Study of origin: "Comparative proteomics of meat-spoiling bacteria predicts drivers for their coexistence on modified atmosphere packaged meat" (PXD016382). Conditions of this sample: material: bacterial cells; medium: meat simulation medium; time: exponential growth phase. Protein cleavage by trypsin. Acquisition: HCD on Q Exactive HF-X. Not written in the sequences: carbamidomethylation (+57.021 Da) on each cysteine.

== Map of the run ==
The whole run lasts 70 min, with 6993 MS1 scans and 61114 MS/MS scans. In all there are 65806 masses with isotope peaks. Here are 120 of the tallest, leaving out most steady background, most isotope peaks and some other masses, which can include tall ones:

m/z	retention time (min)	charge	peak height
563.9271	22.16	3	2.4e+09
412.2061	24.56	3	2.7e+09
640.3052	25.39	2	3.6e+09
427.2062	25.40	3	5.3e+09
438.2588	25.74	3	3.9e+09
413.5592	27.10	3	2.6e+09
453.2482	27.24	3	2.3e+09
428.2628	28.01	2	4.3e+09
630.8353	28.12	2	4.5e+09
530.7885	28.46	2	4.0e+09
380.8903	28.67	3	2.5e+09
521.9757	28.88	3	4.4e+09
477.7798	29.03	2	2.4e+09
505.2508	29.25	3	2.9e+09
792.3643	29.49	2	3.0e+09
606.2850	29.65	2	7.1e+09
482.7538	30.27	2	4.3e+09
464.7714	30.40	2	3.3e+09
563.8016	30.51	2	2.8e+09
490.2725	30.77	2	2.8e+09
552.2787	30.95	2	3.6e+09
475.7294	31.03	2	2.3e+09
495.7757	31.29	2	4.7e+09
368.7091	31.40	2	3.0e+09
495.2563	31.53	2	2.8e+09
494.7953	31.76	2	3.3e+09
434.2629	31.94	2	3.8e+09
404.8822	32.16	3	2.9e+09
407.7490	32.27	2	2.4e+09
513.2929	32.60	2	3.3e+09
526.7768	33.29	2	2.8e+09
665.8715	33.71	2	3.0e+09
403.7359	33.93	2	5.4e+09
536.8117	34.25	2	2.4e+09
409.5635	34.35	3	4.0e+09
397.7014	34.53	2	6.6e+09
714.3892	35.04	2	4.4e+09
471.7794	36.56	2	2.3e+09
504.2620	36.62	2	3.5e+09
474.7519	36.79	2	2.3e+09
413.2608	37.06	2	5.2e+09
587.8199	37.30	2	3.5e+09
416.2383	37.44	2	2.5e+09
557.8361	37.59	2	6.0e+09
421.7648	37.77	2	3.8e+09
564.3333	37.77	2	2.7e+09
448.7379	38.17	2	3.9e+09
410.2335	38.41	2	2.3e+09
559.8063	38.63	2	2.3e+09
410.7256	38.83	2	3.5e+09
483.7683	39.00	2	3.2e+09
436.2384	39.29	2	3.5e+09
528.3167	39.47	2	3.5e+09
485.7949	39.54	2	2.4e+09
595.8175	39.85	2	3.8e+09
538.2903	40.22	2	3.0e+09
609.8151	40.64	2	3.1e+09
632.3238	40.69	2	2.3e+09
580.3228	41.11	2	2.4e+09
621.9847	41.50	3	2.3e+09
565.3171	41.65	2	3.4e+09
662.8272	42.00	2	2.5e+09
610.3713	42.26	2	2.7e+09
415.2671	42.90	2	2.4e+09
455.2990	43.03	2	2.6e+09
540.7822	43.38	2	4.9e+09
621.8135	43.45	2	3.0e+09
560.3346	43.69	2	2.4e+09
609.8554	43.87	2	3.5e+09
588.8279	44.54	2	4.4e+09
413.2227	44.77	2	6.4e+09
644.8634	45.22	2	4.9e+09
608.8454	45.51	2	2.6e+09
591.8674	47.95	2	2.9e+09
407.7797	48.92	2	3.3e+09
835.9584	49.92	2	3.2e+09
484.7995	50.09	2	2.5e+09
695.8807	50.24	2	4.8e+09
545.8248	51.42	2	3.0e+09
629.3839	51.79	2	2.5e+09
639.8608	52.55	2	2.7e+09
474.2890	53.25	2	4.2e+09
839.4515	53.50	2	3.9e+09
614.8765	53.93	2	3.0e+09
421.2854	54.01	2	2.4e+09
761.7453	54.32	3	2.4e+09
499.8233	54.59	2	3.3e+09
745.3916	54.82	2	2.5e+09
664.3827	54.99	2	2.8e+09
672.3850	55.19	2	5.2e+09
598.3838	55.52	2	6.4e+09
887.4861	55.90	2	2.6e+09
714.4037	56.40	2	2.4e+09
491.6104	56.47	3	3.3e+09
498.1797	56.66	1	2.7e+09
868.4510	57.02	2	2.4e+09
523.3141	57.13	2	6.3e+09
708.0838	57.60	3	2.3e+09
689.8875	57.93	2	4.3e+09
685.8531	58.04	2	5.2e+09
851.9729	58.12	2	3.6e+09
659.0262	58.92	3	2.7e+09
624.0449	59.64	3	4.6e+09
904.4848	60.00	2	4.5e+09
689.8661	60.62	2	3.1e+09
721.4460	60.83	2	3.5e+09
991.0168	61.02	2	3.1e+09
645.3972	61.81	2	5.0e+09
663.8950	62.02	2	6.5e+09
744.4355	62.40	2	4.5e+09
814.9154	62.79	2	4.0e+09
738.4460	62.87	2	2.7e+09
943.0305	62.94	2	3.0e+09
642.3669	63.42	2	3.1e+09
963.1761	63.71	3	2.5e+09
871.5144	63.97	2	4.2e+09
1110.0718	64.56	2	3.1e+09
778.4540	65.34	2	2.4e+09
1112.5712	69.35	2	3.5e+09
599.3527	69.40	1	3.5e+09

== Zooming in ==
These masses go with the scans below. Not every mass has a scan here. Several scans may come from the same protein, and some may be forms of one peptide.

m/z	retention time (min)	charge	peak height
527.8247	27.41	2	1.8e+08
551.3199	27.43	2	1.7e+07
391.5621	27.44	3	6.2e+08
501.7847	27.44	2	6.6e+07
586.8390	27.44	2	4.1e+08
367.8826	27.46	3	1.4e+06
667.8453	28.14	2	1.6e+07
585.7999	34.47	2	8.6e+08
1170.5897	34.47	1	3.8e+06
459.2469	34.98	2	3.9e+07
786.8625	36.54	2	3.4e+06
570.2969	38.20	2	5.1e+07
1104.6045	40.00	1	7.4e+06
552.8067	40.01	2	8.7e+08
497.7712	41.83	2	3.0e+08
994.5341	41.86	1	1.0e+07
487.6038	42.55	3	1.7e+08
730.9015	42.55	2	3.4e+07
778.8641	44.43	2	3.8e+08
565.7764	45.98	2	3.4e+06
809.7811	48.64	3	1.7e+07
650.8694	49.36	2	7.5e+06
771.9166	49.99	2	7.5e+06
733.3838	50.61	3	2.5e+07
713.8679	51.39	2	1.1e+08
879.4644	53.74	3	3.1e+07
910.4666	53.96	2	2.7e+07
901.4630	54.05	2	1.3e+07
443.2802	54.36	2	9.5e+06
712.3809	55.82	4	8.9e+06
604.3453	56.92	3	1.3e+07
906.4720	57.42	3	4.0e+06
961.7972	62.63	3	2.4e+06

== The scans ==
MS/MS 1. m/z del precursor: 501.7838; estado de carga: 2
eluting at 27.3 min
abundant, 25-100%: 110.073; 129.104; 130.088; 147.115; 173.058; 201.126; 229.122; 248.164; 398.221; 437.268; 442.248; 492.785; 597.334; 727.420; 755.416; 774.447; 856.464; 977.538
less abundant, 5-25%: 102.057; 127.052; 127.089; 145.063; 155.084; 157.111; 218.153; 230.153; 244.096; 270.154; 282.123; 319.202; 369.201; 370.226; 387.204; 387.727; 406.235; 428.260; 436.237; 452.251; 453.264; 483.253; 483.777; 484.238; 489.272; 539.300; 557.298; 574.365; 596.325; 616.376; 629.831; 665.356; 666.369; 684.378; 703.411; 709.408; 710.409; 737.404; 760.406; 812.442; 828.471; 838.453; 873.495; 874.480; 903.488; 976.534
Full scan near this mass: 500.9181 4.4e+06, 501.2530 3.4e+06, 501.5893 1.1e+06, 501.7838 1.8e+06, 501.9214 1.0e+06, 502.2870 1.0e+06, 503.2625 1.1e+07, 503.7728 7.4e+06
Ranked matches:
* VEAEKEVAK (prob. 0.99)
Protein: 30S ribosomal protein S1 (CKN69_10465, A0A7Z8CXC2)
Ions assigned:
102.057 Imm-E
129.104 y1-H2O
130.088 y1-NH3
147.115 y1
201.126 a2
218.153 y2
229.122 b2
387.727 y7(2+)
428.260 y4-H2O
452.251 y8(2+)
557.298 b5
574.365 y5
703.411 y6
774.447 y7
903.488 y8

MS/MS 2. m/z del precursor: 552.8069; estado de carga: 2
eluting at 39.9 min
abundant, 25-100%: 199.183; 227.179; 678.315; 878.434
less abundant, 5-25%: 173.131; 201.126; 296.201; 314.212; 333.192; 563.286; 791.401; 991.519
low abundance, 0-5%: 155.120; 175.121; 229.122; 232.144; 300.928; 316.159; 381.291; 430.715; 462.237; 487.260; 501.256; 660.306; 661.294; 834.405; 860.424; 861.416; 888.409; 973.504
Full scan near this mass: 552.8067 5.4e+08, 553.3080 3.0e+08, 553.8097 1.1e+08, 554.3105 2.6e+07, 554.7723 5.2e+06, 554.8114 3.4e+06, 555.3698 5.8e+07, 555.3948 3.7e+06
Ranked matches:
* ILSIDTETGR (prob. 0.99)
Protein: 30S ribosomal protein S1 (CKN69_10465, A0A7Z8CXC2)
Ions assigned:
173.131 int LS-CO
175.121 y1
199.183 a2
201.126 int LS
227.179 b2
229.122 int ID
232.144 y2
296.201 b3-H2O
314.212 b3
333.192 y3
430.715 y8-H2O(2+)
462.237 y4
487.260 y9-H2O(2+)
563.286 y5
660.306 y6-H2O
661.294 y6-NH3
678.315 y6
791.401 y7
860.424 y8-H2O
878.434 y8
973.504 y9-H2O
991.519 y9

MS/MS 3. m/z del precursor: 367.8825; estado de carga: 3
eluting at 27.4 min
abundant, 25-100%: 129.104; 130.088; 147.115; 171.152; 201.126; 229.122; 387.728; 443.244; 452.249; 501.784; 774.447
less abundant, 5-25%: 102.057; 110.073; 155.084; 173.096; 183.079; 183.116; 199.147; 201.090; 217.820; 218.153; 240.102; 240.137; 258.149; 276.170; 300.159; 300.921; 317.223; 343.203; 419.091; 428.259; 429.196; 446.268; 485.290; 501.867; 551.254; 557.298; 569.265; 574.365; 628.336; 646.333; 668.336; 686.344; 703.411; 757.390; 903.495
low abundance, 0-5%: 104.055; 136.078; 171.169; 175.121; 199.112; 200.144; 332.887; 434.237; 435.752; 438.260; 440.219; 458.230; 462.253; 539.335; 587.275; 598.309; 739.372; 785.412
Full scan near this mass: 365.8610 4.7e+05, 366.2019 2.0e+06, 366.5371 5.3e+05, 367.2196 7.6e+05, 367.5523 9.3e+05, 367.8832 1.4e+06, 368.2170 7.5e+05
Compared with scan 1, this peptide measures about 99.07 Da heavier. The two peak together, so the shorter may have broken off the longer in the ion source. The peaks in common include that scan's y1, y2, y5, y6, y7, y7(2+), y8 and y8(2+).
Ranked matches:
* VVEAEKEVAK (prob. 0.99)
Protein: 30S ribosomal protein S1 (CKN69_10465, A0A7Z8CXC2)
Ions assigned:
102.057 Imm-E
129.104 y1-H2O
130.088 y1-NH3
147.115 y1
171.152 a2
173.096 int EA-CO
183.079 int EA-H2O
199.147 b2
200.144 y2-H2O
201.090 int EA
201.126 y2-NH3
218.153 y2
229.122 int VE
240.137 int EK-H2O
258.149 int EK
300.159 int VEA
317.223 y3
343.203 y6-H2O(2+)
387.728 y7(2+)
428.259 y4-H2O
434.237 b8-NH3(2+)
443.244 y8-H2O(2+)
446.268 y4
452.249 y8(2+)
458.230 int EAEK
501.784 y9(2+)
574.365 y5
703.411 y6
774.447 y7
785.412 b7
903.495 y8

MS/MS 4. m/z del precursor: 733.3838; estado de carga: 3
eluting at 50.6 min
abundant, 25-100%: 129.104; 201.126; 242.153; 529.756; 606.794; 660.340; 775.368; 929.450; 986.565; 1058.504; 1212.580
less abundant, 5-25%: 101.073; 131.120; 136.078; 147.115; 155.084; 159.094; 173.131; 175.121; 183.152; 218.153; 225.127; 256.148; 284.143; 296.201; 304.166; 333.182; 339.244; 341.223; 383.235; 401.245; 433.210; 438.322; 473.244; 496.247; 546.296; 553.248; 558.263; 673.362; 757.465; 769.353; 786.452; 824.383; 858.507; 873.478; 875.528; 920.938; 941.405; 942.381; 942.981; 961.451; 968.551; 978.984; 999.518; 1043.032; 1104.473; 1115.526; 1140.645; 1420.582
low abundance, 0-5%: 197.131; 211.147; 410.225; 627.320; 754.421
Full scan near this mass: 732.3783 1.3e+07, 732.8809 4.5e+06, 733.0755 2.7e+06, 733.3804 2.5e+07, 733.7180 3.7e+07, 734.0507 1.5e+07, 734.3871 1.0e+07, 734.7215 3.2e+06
Ranked matches:
* ISLSIKDTQPGPWDNIEER (prob. 0.99)
Protein: 30S ribosomal protein S1 (CKN69_10465, A0A7Z8CXC2)
Ions assigned:
101.073 Imm-Q
155.084 int PG
159.094 Imm-W
173.131 a2
175.121 y1
201.126 b2
256.148 int PW-CO
284.143 int PW
296.201 b3-H2O
304.166 y2
383.235 b4-H2O
401.245 b4
433.210 y3
473.244 int KDTQ
529.756 y8(2+)
546.296 y4
553.248 int PGPWD
558.263 y9(2+)
606.794 y10(2+)
660.340 y5
775.368 y6
858.507 b8
961.451 y7
968.551 b9-H2O
986.565 b9
999.518 y17(2+)
1043.032 y18(2+)
1058.504 y8
1115.526 y9
1140.645 b11
1212.580 y10

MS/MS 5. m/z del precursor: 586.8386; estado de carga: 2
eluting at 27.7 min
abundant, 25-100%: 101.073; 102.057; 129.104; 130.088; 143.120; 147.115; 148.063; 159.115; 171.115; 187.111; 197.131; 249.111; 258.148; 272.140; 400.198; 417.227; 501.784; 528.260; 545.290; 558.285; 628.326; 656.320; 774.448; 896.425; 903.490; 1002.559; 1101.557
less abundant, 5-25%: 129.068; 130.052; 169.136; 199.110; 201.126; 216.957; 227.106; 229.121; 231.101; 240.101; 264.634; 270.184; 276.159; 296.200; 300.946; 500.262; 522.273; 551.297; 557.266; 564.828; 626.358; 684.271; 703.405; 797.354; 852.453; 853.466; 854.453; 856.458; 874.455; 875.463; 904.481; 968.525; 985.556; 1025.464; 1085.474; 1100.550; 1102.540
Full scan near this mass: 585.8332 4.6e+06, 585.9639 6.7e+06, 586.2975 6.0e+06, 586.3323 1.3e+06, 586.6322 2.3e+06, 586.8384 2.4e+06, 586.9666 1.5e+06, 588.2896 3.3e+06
Relative to scan 3, this peptide measures about 71.04 Da heavier. The two peak together, so the shorter may have broken off the longer in the ion source. Recurring here: scan 3's y1, y6, y7, y8 and y9(2+). Shifted by that mass: scan 3's b2 to 270.184 (b3 here), b7 to 856.458 (b8 here).
Ranked matches:
* AVVEAEKEVAK (prob. 0.99)
Protein: 30S ribosomal protein S1 (CKN69_10465, A0A7Z8CXC2)
Ions assigned:
102.057 Imm-E
129.104 y1-H2O
130.088 y1-NH3
143.120 a2
147.115 y1
171.115 b2
201.126 y2-NH3
270.184 b3
501.784 y9(2+)
703.405 y6
774.448 y7
856.458 b8
903.490 y8
1002.559 y9

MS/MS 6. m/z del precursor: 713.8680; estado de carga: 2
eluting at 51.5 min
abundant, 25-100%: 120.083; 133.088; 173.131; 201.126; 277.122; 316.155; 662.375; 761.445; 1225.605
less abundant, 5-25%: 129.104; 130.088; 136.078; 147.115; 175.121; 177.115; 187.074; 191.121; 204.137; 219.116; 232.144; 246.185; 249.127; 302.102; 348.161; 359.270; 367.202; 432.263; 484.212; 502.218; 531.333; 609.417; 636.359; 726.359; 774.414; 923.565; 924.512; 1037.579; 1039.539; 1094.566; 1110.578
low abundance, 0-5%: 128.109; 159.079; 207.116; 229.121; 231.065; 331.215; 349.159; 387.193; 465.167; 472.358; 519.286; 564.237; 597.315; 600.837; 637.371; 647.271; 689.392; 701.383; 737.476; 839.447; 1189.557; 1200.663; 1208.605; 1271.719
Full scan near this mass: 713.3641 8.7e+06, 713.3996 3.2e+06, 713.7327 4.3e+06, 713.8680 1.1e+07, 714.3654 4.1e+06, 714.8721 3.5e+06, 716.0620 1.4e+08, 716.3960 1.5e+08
Ranked matches:
* AFNGPTLEMVYGK (prob. 0.98)
Protein: Pyrophosphatase PpaX (CKN69_00450, A0A2R7ZYN5)
Ions assigned:
120.083 Imm-F
129.104 y1-H2O
130.088 y1-NH3
136.078 Imm-Y
147.115 y1
191.121 a2
204.137 y2
219.116 b2
367.202 y3
597.315 y5
726.359 y6
839.447 y7
1094.566 y10
1208.605 y11
Apparently also in the isolation window: SIDADYVMVTVGR, charge 2, m/z 713.36; its peaks: y1 175.121, b2 201.126, y2 232.144, b3 316.155, y3 331.215, b4 387.193, y4 432.263, b5 502.218, y5 531.333, y6 662.375, y7 761.445, y8 924.512, y9 1039.539, y10 1110.578, y11 1225.605

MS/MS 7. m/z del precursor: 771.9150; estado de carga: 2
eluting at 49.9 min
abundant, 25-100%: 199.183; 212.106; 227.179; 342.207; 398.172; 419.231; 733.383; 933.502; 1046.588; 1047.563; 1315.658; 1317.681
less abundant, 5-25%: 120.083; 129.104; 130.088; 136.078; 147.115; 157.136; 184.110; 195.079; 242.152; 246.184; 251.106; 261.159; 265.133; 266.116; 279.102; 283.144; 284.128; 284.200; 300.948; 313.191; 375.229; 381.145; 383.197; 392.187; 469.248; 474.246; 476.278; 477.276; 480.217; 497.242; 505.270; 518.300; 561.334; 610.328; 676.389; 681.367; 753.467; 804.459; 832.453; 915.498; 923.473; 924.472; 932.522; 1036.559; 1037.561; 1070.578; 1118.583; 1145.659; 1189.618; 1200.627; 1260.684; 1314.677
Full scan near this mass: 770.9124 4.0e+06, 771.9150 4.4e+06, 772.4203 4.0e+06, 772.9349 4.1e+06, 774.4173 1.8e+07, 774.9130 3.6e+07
Ranked matches:
* NPADVLTVGDSVEVK (prob. 0.99)
Protein: 30S ribosomal protein S1 (CKN69_10465, A0A7Z8CXC2)
Ions assigned:
129.104 y1-H2O
130.088 y1-NH3
147.115 y1
184.110 a2
195.079 b2-NH3
212.106 b2
246.184 y2
265.133 b3-H2O
266.116 b3-NH3
283.144 b3
284.128 int PAD
375.229 y3
381.145 b4-NH3
383.197 int PADV
398.172 b4
469.248 a5
480.217 b5-NH3
497.242 b5
561.334 y5
610.328 b6
733.383 y7
832.453 y8
915.498 y9-H2O
933.502 y9
1046.588 y10
1145.659 y11
1260.684 y12
Apparently also in the isolation window: IIDYLNQYVGTGGK, charge 2, m/z 770.91; its peaks: b2 227.179, y3 261.159, b3 342.207, y5 419.231, b4 505.270, y6 518.300, y7 681.367, y9 923.473, y10 1036.559

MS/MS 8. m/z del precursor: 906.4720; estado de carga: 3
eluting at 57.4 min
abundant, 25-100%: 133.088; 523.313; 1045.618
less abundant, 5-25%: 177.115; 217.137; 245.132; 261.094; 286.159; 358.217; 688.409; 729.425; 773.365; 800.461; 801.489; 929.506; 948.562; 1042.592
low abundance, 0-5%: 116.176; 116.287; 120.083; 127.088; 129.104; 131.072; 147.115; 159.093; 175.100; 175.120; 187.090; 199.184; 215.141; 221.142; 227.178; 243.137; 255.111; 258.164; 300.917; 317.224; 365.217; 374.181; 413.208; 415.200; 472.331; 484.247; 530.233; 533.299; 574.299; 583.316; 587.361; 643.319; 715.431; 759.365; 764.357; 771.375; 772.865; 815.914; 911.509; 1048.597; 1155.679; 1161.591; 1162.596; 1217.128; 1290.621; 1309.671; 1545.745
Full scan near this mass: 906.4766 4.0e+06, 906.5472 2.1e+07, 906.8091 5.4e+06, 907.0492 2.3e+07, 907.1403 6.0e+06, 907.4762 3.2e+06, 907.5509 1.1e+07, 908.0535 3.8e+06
Ranked matches:
* VWEDIQKDFENGTIIEAPVTDAVK (prob. 0.99)
Protein: 30S ribosomal protein S1 (CKN69_10465, A0A7Z8CXC2)
Ions assigned:
120.083 Imm-F
129.104 y1-H2O
147.115 y1
159.093 Imm-W
258.164 a2
286.159 b2
317.224 y3
365.217 y7(2+)
413.208 int PVTD
415.200 b3
484.247 int PVTDA
530.233 b4
533.299 y5
583.316 int PVTDAV
643.319 b5
729.425 y7
771.375 b6
772.865 b13-H2O(2+)
773.365 b13-NH3(2+)
800.461 y8
929.506 y9
1042.592 y10
1155.679 y11
1290.621 b10
1309.671 y23(2+)

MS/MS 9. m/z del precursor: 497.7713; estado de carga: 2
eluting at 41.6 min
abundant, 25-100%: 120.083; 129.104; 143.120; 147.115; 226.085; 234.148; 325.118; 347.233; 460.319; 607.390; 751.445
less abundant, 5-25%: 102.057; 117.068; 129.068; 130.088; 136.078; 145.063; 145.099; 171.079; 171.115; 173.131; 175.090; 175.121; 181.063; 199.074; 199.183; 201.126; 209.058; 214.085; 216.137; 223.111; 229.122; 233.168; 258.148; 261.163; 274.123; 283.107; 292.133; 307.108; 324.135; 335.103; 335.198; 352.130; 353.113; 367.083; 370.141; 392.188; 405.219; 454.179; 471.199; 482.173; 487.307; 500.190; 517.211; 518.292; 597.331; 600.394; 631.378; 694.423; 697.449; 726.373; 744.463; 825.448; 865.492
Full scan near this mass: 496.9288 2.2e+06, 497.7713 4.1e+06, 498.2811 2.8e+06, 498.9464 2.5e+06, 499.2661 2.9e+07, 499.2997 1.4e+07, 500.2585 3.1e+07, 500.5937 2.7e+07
Ranked matches:
* ENGSFLLSK (prob. 0.99)
Protein: 30S ribosomal protein S1 (CKN69_10465, A0A7Z8CXC2)
Ions assigned:
102.057 a1
117.068 int GS-CO
120.083 Imm-F
129.104 y1-H2O
130.088 y1-NH3
145.063 int GS
147.115 y1
173.131 int LS-CO
201.126 int LS
216.137 y2-H2O
226.085 b2-H2O
233.168 int FL-CO
234.148 y2
261.163 int FL
274.123 int GSF-H2O
283.107 b3-H2O
292.133 int GSF
347.233 y3
370.141 b4-H2O
405.219 int GSFL
460.319 y4
517.211 b5-H2O
607.390 y5
694.423 y6
751.445 y7
865.492 y8

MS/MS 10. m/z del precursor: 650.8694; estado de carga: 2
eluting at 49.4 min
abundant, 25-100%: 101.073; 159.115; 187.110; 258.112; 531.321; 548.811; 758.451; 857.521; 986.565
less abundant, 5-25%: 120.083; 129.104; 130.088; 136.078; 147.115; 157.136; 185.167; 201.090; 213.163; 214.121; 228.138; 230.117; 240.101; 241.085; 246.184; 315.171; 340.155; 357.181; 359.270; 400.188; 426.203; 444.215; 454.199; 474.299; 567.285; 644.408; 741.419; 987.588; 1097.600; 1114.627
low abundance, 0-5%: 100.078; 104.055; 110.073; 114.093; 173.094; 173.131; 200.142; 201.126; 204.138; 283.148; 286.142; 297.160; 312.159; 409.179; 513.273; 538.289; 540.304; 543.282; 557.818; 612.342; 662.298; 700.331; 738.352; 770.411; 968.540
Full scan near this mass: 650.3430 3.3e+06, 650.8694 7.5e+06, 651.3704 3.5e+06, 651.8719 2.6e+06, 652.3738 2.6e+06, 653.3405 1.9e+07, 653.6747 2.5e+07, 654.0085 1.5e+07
Ranked matches:
* SVQEVNIGDIVK (prob. 0.99)
Protein: 30S ribosomal protein S1 (CKN69_10465, A0A7Z8CXC2)
Ions assigned:
101.073 Imm-Q
129.104 y1-H2O
130.088 y1-NH3
147.115 y1
159.115 a2
185.167 int IV-CO
187.110 b2
200.142 int VQ-CO
213.163 int IV
214.121 int VN
228.138 int VQ
230.117 int QE-CO
240.101 int QE-H2O
246.184 y2
258.112 int QE
286.142 int IGD
297.160 b3-H2O
315.171 b3
357.181 int VQE
359.270 y3
400.188 int NIGD
426.203 b4-H2O
444.215 b4
474.299 y4
531.321 y5
543.282 b5
548.811 y10-H2O(2+)
557.818 y10(2+)
644.408 y6
741.419 y7-NH3
758.451 y7
770.411 b7
857.521 y8
986.565 y9
1097.600 y10-NH3
1114.627 y10

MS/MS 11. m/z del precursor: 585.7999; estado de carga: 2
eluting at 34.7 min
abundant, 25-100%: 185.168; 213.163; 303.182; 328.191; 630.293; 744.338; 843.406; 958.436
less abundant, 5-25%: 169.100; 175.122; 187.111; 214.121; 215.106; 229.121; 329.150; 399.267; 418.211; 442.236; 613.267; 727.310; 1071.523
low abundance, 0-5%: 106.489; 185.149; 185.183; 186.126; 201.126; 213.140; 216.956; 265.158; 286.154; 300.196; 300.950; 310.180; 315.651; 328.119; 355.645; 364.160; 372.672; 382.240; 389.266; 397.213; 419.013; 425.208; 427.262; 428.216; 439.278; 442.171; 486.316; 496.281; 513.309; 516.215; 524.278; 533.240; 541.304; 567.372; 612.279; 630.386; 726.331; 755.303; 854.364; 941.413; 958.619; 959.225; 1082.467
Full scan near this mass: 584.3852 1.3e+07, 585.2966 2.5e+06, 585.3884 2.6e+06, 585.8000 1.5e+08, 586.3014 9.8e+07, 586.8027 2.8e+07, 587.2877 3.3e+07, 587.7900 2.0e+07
Ranked matches:
* VLDVNPDDQR (prob. 0.99)
Protein: 30S ribosomal protein S1 (CKN69_10465, A0A7Z8CXC2)
Ions assigned:
175.122 y1
185.168 a2
186.126 int VN-CO
187.111 int DV-CO
201.126 int LD-CO
213.163 b2
214.121 int VN
215.106 int DV
229.121 int LD
286.154 y2-NH3
300.196 a3
303.182 y2
310.180 b3-H2O
315.651 y5(2+)
328.119 int PDD
328.191 b3
329.150 int DVN
364.160 y6-NH3(2+)
372.672 y6(2+)
399.267 a4
418.211 y3
427.262 b4
442.236 int LDVN
513.309 a5
516.215 y4-NH3
524.278 b5-NH3
533.240 y4
541.304 b5
612.279 y5-H2O
613.267 y5-NH3
630.293 y5
726.331 y6-H2O
727.310 y6-NH3
744.338 y6
843.406 y7
941.413 y8-NH3
958.436 y8
1071.523 y9

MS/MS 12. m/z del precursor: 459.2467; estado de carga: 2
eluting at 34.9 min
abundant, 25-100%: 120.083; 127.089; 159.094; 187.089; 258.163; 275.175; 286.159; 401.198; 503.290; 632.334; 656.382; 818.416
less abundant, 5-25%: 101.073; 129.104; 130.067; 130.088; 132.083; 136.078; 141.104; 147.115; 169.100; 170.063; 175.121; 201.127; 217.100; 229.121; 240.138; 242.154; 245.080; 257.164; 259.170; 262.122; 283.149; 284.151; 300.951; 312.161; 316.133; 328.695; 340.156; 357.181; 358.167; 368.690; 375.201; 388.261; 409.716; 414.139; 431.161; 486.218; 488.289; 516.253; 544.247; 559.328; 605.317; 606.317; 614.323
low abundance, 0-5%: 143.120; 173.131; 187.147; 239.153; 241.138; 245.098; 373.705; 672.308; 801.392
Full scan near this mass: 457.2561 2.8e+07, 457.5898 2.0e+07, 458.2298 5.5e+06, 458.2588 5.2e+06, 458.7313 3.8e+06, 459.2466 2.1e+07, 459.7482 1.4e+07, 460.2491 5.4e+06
Relative to scan 8, this peptide measures about 1799.92 Da lighter. Shared peaks include that scan's b2 and y1. Shifted by that mass, divided by the ion's charge: scan 8's y23(2+) to 409.716 (y6(2+) here).
Ranked matches:
* VWEDIQK (prob. 0.99)
Protein: 30S ribosomal protein S1 (CKN69_10465, A0A7Z8CXC2)
Ions assigned:
101.073 Imm-Q
129.104 y1-H2O
130.088 y1-NH3
147.115 y1
159.094 Imm-W
201.127 int DI-CO
229.121 int DI
242.154 int IQ
245.080 int ED
257.164 y2-H2O
258.163 a2
275.175 y2
286.159 b2
316.133 int WE
340.156 int EDI-H2O
357.181 int DIQ
358.167 int EDI
388.261 y3
401.198 y6-NH3(2+)
409.716 y6(2+)
431.161 int WED
503.290 y4
544.247 int WEDI
614.323 y5-H2O
632.334 y5
801.392 y6-NH3
818.416 y6
Apparently also in the isolation window: FNPALAER, charge 2, m/z 459.25; its peaks: y1 175.121, b2 262.122, y3 375.201, y4 488.289, y5 559.328, y6 656.382

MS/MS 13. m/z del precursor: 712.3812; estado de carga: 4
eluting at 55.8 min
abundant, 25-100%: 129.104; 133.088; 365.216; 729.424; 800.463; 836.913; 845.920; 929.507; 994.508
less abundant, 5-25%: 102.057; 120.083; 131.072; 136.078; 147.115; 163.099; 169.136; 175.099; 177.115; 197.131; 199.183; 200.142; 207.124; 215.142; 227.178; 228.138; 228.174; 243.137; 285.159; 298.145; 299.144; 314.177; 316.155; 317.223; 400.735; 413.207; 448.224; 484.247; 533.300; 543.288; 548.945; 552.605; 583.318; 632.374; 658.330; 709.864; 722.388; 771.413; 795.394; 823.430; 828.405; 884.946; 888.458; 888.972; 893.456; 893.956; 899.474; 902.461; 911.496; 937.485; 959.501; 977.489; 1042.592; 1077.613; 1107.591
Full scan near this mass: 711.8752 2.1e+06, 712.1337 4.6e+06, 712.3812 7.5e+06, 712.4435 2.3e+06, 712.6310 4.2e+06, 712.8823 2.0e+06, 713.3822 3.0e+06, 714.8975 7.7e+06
Ranked matches:
* KVWEDIQKDFENGTIIEAPVTDAVK picked at isotope +1 (prob. 0.99)
Protein: 30S ribosomal protein S1 (CKN69_10465, A0A7Z8CXC2)
Ions assigned:
102.057 Imm-E
120.083 Imm-F
129.104 y1-H2O
147.115 y1
169.136 int PV-CO
197.131 int PV
199.183 int II-CO
215.142 int TI
227.178 int II
228.174 b2
243.137 int IE
298.145 int EAP
314.177 int IEA
316.155 int VTD
317.223 y3
365.216 y7(2+)
400.735 y8(2+)
413.207 int PVTD
484.247 int PVTDA
533.300 y5
583.318 int PVTDAV
632.374 y6
658.330 b5
709.864 b11(2+)
729.424 y7
771.413 b6
795.394 b13(2+)
800.463 y8
836.913 b14-H2O(2+)
845.920 b14(2+)
893.456 b15-H2O(2+)
893.956 b15-NH3(2+)
899.474 b7
902.461 b15(2+)
911.496 y9-H2O
929.507 y9
1042.592 y10

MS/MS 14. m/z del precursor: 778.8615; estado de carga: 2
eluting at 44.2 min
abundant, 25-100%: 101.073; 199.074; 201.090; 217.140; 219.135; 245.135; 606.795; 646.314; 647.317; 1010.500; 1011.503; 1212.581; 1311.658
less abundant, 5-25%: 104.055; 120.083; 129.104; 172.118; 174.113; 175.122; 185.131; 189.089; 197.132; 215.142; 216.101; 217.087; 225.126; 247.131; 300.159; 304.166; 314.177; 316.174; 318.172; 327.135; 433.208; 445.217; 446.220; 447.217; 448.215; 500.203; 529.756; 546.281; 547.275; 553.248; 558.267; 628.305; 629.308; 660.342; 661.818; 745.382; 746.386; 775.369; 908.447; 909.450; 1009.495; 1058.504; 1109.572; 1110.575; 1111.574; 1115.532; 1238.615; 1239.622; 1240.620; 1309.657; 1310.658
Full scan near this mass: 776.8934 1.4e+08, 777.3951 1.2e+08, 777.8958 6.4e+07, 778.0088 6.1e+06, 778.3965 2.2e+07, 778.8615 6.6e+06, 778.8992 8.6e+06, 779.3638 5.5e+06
Relative to scan 4, this peptide measures about 641.42 Da lighter. Recurring here: scan 4's y5, y6, y8, y8(2+), y9, y9(2+), y10 and y10(2+). Moved by the same mass: scan 4's b8 to 217.087 (b2 here).
Ranked matches:
* DTQPGPWDNIEER (prob. 0.99)
Protein: 30S ribosomal protein S1 (CKN69_10465, A0A7Z8CXC2)
Ions assigned:
101.073 Imm-Q
175.122 y1
189.089 a2
199.074 b2-H2O
217.087 b2
304.166 y2
327.135 b3-H2O
433.208 y3
529.756 y8(2+)
553.248 int PGPWD
558.267 y9(2+)
606.795 y10(2+)
660.342 y5
661.818 y11-H2O(2+)
775.369 y6
1058.504 y8
1115.532 y9
1212.581 y10

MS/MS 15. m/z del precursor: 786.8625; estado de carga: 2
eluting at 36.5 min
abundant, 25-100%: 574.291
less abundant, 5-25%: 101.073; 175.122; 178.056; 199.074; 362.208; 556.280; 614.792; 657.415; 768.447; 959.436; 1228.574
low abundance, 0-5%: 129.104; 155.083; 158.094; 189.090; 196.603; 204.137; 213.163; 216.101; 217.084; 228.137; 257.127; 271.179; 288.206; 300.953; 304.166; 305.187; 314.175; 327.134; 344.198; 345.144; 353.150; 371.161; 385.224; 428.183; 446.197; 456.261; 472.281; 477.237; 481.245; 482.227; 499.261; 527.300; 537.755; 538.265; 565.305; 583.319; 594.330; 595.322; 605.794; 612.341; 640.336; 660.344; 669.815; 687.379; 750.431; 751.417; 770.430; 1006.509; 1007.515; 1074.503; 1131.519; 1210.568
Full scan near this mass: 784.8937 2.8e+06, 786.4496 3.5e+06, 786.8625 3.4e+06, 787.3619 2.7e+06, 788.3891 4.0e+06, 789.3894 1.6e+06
Relative to scan 14, the neutral mass is about 16.00 Da heavier. The peaks in common include scan 14's b2, y1, y2 and y5. Shifted by that mass, divided by the ion's charge: that scan's y8 to 1074.503, y8(2+) to 537.755, y9 to 1131.519, y10 to 1228.574, y10(2+) to 614.792.
Ranked matches:
* DTQPGPW[Oxidation]DNIEER (prob. 0.70)
* another sequence or form (prob. 0.30)
Protein: 30S ribosomal protein S1 (CKN69_10465, A0A7Z8CXC2), if the peptide is right
Ions assigned:
101.073 Imm-Q
158.094 y1-NH3
175.122 y1
189.090 a2
199.074 b2-H2O
217.084 b2
304.166 y2
327.134 b3-H2O
345.144 b3
537.755 y8(2+)
605.794 y10-H2O(2+)
614.792 y10(2+)
660.344 y5
669.815 y11-H2O(2+)
959.436 y7-H2O
1074.503 y8
1131.519 y9
1210.568 y10-H2O
1228.574 y10

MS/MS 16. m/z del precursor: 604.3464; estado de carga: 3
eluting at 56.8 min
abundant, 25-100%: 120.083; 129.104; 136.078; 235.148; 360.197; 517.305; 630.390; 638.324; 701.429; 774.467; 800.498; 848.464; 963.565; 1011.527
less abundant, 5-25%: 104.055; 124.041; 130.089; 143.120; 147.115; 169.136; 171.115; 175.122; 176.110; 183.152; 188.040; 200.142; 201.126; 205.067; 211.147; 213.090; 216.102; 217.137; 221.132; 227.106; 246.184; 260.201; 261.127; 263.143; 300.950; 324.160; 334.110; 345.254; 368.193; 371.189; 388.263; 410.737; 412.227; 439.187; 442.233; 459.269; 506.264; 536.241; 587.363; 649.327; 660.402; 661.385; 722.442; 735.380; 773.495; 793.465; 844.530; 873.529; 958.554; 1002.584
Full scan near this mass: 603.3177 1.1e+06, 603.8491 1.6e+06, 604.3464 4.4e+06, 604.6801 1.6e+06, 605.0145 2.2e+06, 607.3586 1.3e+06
Ranked matches:
* AKPDPEPIYVALEQLK (prob. 0.99)
Protein: Pyrophosphatase PpaX (CKN69_00450, A0A2R7ZYN5)
Ions assigned:
129.104 y1-H2O
130.089 y1-NH3
136.078 Imm-Y
143.120 int VA-CO
147.115 y1
171.115 int VA
183.152 int PI-CO
200.142 b2
211.147 int PI
213.090 int PD
227.106 int PE
235.148 int YV-CO
260.201 y2
263.143 int YV
324.160 int PEP
368.193 b7(2+)
388.263 y3
412.227 b4
439.187 int PDPE
442.233 int ALEQ
506.264 b9(2+)
517.305 y4
536.241 int PDPEP
630.390 y5
638.324 b6
649.327 int PDPEPI
701.429 y6
735.380 b7
800.498 y7
848.464 b8
963.565 y8
1011.527 b9

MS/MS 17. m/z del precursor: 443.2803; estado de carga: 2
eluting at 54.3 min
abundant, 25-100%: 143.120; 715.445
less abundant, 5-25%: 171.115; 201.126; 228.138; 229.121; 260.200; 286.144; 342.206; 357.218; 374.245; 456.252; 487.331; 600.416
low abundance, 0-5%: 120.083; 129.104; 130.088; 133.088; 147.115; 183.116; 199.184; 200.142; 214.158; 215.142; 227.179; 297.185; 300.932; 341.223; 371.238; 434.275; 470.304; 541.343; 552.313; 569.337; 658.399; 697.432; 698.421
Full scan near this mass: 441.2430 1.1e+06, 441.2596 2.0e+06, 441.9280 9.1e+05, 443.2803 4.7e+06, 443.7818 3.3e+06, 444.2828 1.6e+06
Ranked matches:
* GLDLLNLK (prob. 0.99)
Protein: Pyrophosphatase PpaX (CKN69_00450, A0A2R7ZYN5)
Ions assigned:
129.104 y1-H2O
130.088 y1-NH3
143.120 a2
147.115 y1
171.115 b2
199.184 int LL-CO
200.142 int LN-CO
201.126 int LD-CO
227.179 int LL
228.138 int LN
229.121 int LD
260.200 y2
286.144 b3
341.223 int LLN
342.206 int LDL
357.218 y3-NH3
374.245 y3
434.275 parent-H2O(2+)
456.252 int DLLN
470.304 y4-NH3
487.331 y4
600.416 y5
697.432 y6-H2O
698.421 y6-NH3
715.445 y6

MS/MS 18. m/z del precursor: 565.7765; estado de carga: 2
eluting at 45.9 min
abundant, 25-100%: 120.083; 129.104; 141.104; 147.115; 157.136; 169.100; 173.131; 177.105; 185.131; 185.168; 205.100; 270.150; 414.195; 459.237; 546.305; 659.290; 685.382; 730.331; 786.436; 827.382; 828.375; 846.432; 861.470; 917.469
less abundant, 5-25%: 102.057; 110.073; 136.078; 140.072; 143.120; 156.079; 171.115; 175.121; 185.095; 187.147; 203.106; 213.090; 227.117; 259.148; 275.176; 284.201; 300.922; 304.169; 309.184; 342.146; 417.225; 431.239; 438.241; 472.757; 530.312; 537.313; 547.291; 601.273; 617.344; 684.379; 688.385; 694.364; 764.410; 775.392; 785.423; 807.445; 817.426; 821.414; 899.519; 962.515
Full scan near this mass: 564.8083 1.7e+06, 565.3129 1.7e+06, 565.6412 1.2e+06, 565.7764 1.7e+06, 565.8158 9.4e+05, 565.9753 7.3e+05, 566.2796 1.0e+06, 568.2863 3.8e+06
Ranked matches:
* GFVPASMVDAH (prob. 0.99)
Protein: 30S ribosomal protein S1 (CKN69_10465, A0A7Z8CXC2)
Ions assigned:
110.073 Imm-H
120.083 Imm-F
156.079 y1
177.105 a2
205.100 b2
227.117 y2
304.169 b3
342.146 y3
414.195 y8(2+)
601.273 int PASMVD
659.290 y6
730.331 y7
827.382 y8

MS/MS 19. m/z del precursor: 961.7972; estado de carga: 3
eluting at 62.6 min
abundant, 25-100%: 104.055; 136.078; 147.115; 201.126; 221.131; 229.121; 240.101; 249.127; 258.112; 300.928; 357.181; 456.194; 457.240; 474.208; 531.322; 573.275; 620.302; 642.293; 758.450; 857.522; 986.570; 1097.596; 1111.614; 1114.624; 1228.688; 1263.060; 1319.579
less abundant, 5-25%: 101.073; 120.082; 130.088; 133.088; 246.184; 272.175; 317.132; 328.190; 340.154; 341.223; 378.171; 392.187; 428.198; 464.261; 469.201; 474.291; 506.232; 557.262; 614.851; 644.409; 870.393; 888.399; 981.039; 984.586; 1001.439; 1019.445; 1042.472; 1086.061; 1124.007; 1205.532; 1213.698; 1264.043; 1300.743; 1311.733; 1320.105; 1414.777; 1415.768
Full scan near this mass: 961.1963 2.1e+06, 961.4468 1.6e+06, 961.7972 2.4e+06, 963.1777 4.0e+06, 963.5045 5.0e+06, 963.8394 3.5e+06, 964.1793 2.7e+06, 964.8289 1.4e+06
Ranked matches:
* QEVEATETMMDAMNSVQEVNIGDIVK picked at isotope +2 (prob. 0.98)
Protein: 30S ribosomal protein S1 (CKN69_10465, A0A7Z8CXC2)
Ions assigned:
101.073 a1
104.055 Imm-M
130.088 y1-NH3
147.115 y1
201.126 int EV-CO
229.121 int EV
240.101 b2-H2O
246.184 y2
258.112 b2
317.132 int AMN
328.190 int DIV
340.154 b3-NH3
357.181 b3
469.201 b4-NH3
474.291 y4
531.322 y5
557.262 b5
644.409 y6
758.450 y7
857.522 y8
870.393 b8-H2O
888.399 b8
986.570 y9
1001.439 b9-H2O
1019.445 b9
1097.596 y10-NH3
1114.624 y10
1213.698 y11
1300.743 y12
1414.777 y13
1415.768 y13 iso1

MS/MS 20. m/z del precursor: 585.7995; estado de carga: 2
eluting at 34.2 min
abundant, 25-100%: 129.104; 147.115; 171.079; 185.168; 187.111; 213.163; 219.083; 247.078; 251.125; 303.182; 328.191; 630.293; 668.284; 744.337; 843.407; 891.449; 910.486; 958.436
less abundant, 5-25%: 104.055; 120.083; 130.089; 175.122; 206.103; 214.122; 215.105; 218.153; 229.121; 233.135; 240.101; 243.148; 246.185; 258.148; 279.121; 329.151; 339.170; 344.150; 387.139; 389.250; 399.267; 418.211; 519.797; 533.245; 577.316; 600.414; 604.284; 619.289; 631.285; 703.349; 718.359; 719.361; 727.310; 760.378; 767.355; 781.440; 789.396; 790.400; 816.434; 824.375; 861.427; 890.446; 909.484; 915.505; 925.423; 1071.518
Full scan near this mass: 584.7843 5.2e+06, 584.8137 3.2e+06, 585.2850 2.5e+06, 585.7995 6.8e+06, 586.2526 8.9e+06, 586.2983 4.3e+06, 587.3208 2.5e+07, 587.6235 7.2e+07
The same precursor as scan 11 and at about the same time. The peaks in common include that scan's y1, y2, y3, y5, y6, y7, y8 and y9.
Ranked matches:
* VLDVNPDDQR (prob. 0.99)
Protein: 30S ribosomal protein S1 (CKN69_10465, A0A7Z8CXC2)
Ions assigned:
175.122 y1
185.168 a2
187.111 int DV-CO
213.163 b2
214.122 int VN
215.105 int DV
229.121 int LD
303.182 y2
328.191 b3
329.151 int DVN
418.211 y3
630.293 y5
727.310 y6-NH3
744.337 y6
843.407 y7
958.436 y8
1071.518 y9
Apparently also in the isolation window: DMTGVGMM[Oxidation]DAK, charge 2, m/z 586.25; its peaks: y1 147.115, y2 218.153, b2 247.078, y6 668.284, y7 767.355, y8 824.375, y9 925.423

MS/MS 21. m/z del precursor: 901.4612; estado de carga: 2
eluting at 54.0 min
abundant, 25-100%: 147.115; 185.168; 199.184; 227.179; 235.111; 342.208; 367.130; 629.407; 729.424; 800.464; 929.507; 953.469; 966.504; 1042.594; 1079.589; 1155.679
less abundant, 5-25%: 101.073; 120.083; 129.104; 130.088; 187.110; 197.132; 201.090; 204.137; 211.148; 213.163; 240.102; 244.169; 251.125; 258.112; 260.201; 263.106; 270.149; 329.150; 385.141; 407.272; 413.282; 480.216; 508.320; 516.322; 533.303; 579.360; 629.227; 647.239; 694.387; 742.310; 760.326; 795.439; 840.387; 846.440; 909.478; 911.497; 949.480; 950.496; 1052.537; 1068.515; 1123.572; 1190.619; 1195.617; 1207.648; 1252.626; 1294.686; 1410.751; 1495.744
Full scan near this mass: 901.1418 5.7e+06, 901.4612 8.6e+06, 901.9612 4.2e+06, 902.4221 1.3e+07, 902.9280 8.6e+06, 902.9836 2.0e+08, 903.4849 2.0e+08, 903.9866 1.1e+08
Relative to scan 8, the neutral mass is about 915.49 Da lighter. The peaks in common include scan 8's y1, y5, y7, y8, y9, y10 and y11.
Ranked matches:
* DFEN[Ammonia-loss]GTIIEAPVTDAVK (prob. 0.70)
* another sequence or form (prob. 0.30)
Protein: 30S ribosomal protein S1 (CKN69_10465, A0A7Z8CXC2), if the peptide is right
Ions assigned:
120.083 Imm-F
129.104 y1-H2O
130.088 y1-NH3
147.115 y1
235.111 a2
263.106 b2
385.141 int EN[Ammonia-loss]GT
533.303 y5
629.227 b6-H2O
647.239 b6
729.424 y7
742.310 b7-H2O
760.326 b7
800.464 y8
911.497 y9-H2O
929.507 y9
1042.594 y10
1155.679 y11

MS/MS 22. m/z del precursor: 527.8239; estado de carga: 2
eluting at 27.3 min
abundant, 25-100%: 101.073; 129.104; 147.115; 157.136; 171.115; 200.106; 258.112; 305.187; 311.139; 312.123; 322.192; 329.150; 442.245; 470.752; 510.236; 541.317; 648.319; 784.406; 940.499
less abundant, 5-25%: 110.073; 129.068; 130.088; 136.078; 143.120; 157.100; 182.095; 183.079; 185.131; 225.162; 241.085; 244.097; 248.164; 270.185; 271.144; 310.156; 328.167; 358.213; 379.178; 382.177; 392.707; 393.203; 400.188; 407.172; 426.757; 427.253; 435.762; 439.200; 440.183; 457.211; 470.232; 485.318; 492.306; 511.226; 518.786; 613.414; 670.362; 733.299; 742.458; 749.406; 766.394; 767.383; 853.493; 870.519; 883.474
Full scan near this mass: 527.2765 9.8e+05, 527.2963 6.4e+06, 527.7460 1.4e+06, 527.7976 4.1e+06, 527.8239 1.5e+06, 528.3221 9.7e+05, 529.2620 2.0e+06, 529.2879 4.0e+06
Ranked matches:
* ALQEKPAGLK (prob. 0.90)
Protein: 30S ribosomal protein S1 (CKN69_10465, A0A7Z8CXC2)
Ions assigned:
101.073 Imm-Q
129.104 y1-H2O
130.088 y1-NH3
147.115 y1
157.136 a2
185.131 b2
426.757 y8-H2O(2+)
427.253 y8-NH3(2+)
435.762 y8(2+)
485.318 y5
492.306 y9(2+)
613.414 y6
742.458 y7
853.493 y8-NH3
870.519 y8
Apparently also in the isolation window: LGVNEVHGTK, charge 2, m/z 527.30; its peaks: b2 171.115, y2 248.164, b3 270.185, y3 305.187, y4 442.245, y5 541.317, y6 670.362, b7 749.406, y7 784.406, y8 883.474, y9 940.499

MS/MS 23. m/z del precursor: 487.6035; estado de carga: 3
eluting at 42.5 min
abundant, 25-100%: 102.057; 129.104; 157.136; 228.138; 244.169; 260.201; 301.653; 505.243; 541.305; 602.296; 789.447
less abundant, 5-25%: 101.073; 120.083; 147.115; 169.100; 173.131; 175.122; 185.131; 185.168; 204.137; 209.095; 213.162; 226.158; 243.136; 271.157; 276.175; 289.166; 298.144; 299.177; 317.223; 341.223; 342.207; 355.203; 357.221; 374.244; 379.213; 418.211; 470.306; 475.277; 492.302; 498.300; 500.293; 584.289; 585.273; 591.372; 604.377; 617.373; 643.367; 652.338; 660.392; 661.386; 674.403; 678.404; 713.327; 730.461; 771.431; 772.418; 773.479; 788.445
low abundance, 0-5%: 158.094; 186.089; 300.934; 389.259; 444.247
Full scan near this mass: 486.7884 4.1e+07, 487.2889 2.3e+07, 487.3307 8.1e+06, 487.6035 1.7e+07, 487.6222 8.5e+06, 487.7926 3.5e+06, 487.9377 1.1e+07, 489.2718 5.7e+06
Ranked matches:
* FKIVEIEPSENR (prob. 0.99)
Protein: 30S ribosomal protein S1 (CKN69_10465, A0A7Z8CXC2)
Ions assigned:
102.057 Imm-E
120.083 Imm-F
158.094 y1-NH3
175.122 y1
271.157 y2-H2O
276.175 b2
289.166 y2
301.653 y5(2+)
342.207 int IVE
357.221 b6-NH3(2+)
389.259 b3
418.211 y3
470.306 int KIVE
505.243 y4
584.289 y5-H2O
585.273 y5-NH3
602.296 y5
617.373 b5
713.327 y6-H2O
730.461 b6

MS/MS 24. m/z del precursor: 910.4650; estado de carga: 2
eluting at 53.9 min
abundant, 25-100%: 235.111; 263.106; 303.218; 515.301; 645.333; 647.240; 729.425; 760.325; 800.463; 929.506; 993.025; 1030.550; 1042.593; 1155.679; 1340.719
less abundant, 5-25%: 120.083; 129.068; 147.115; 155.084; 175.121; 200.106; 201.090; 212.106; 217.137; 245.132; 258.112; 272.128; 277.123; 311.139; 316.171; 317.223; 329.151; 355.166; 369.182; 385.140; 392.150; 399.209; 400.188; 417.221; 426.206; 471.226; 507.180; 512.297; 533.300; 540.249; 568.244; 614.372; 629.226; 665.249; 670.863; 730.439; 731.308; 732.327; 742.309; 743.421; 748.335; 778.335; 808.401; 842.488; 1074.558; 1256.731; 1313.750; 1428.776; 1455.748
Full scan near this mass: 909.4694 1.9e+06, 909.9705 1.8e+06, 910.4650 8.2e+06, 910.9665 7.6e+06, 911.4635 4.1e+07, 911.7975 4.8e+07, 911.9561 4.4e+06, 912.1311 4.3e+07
Relative to scan 8, the neutral mass is about 897.48 Da lighter. The peaks in common include that scan's y1, y3, y5, y7, y8, y9, y10 and y11.
Ranked matches:
* DFEN[Deamidated]GTIIEAPVTDAVK (prob. 0.99)
Protein: 30S ribosomal protein S1 (CKN69_10465, A0A7Z8CXC2)
Ions assigned:
120.083 Imm-F
147.115 y1
201.090 int EA
235.111 a2
263.106 b2
277.123 int FE
317.223 y3
392.150 b3
507.180 b4
533.300 y5
647.240 b6-H2O
665.249 b6
729.425 y7
760.325 b7-H2O
778.335 b7
800.463 y8
929.506 y9
1042.593 y10
1155.679 y11
1256.731 y12
1313.750 y13
1428.776 y14

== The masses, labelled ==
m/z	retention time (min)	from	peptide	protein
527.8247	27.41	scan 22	ALQEKPAGLK	30S ribosomal protein S1 (A0A7Z8CXC2)
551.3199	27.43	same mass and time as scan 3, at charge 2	VVEAEKEVAK	30S ribosomal protein S1 (A0A7Z8CXC2)
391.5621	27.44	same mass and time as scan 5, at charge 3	AVVEAEKEVAK	30S ribosomal protein S1 (A0A7Z8CXC2)
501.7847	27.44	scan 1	VEAEKEVAK	30S ribosomal protein S1 (A0A7Z8CXC2)
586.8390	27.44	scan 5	AVVEAEKEVAK	30S ribosomal protein S1 (A0A7Z8CXC2)
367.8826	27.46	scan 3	VVEAEKEVAK	30S ribosomal protein S1 (A0A7Z8CXC2)
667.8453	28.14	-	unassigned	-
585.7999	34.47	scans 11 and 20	VLDVNPDDQR	30S ribosomal protein S1 (A0A7Z8CXC2)
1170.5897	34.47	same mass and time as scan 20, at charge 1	VLDVNPDDQR	30S ribosomal protein S1 (A0A7Z8CXC2)
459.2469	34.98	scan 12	VWEDIQK	30S ribosomal protein S1 (A0A7Z8CXC2)
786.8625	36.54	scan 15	DTQPGPW[Oxidation]DNIEER (uncertain)	30S ribosomal protein S1 (A0A7Z8CXC2), if the peptide is right
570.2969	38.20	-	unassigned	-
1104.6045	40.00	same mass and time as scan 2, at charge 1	ILSIDTETGR	30S ribosomal protein S1 (A0A7Z8CXC2)
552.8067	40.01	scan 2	ILSIDTETGR	30S ribosomal protein S1 (A0A7Z8CXC2)
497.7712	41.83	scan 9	ENGSFLLSK	30S ribosomal protein S1 (A0A7Z8CXC2)
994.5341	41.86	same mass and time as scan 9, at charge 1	ENGSFLLSK	30S ribosomal protein S1 (A0A7Z8CXC2)
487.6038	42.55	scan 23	FKIVEIEPSENR	30S ribosomal protein S1 (A0A7Z8CXC2)
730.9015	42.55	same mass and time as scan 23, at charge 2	FKIVEIEPSENR	30S ribosomal protein S1 (A0A7Z8CXC2)
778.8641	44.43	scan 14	DTQPGPWDNIEER	30S ribosomal protein S1 (A0A7Z8CXC2)
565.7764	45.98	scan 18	GFVPASMVDAH	30S ribosomal protein S1 (A0A7Z8CXC2)
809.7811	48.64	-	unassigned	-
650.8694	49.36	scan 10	SVQEVNIGDIVK	30S ribosomal protein S1 (A0A7Z8CXC2)
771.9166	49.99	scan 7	NPADVLTVGDSVEVK	30S ribosomal protein S1 (A0A7Z8CXC2)
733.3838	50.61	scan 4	ISLSIKDTQPGPWDNIEER	30S ribosomal protein S1 (A0A7Z8CXC2)
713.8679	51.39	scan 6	AFNGPTLEMVYGK	Pyrophosphatase PpaX (A0A2R7ZYN5)
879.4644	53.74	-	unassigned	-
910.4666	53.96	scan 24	DFEN[Deamidated]GTIIEAPVTDAVK	30S ribosomal protein S1 (A0A7Z8CXC2)
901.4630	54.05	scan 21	DFEN[Ammonia-loss]GTIIEAPVTDAVK (uncertain)	30S ribosomal protein S1 (A0A7Z8CXC2), if the peptide is right
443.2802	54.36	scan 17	GLDLLNLK	Pyrophosphatase PpaX (A0A2R7ZYN5)
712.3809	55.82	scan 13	KVWEDIQKDFENGTIIEAPVTDAVK picked at isotope +1	30S ribosomal protein S1 (A0A7Z8CXC2)
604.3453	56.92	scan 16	AKPDPEPIYVALEQLK	Pyrophosphatase PpaX (A0A2R7ZYN5)
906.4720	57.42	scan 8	VWEDIQKDFENGTIIEAPVTDAVK	30S ribosomal protein S1 (A0A7Z8CXC2)
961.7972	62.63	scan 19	QEVEATETMMDAMNSVQEVNIGDIVK picked at isotope +2	30S ribosomal protein S1 (A0A7Z8CXC2)

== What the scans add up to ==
- Scans 1, 2, 3, 4, 5, 7, 8, 9, 10, 11, 12, 13, 14, 18, 19, 20, 22, 23 and 24: 18 peptides of 30S ribosomal protein S1 (CKN69_10465, A0A7Z8CXC2). These scans cover residues 8-33, 93-101, 108-132, 143-153, 168-179, 186-196, 244-287, 345-354 and 361-370 of its 406 residues. Scans 15 and 21 may belong here too.
- Scans 6, 16 and 17: 3 peptides of Pyrophosphatase PpaX (CKN69_00450, A0A2R7ZYN5). These scans cover residues 44-56, 115-122 and 137-152 of its 220 residues.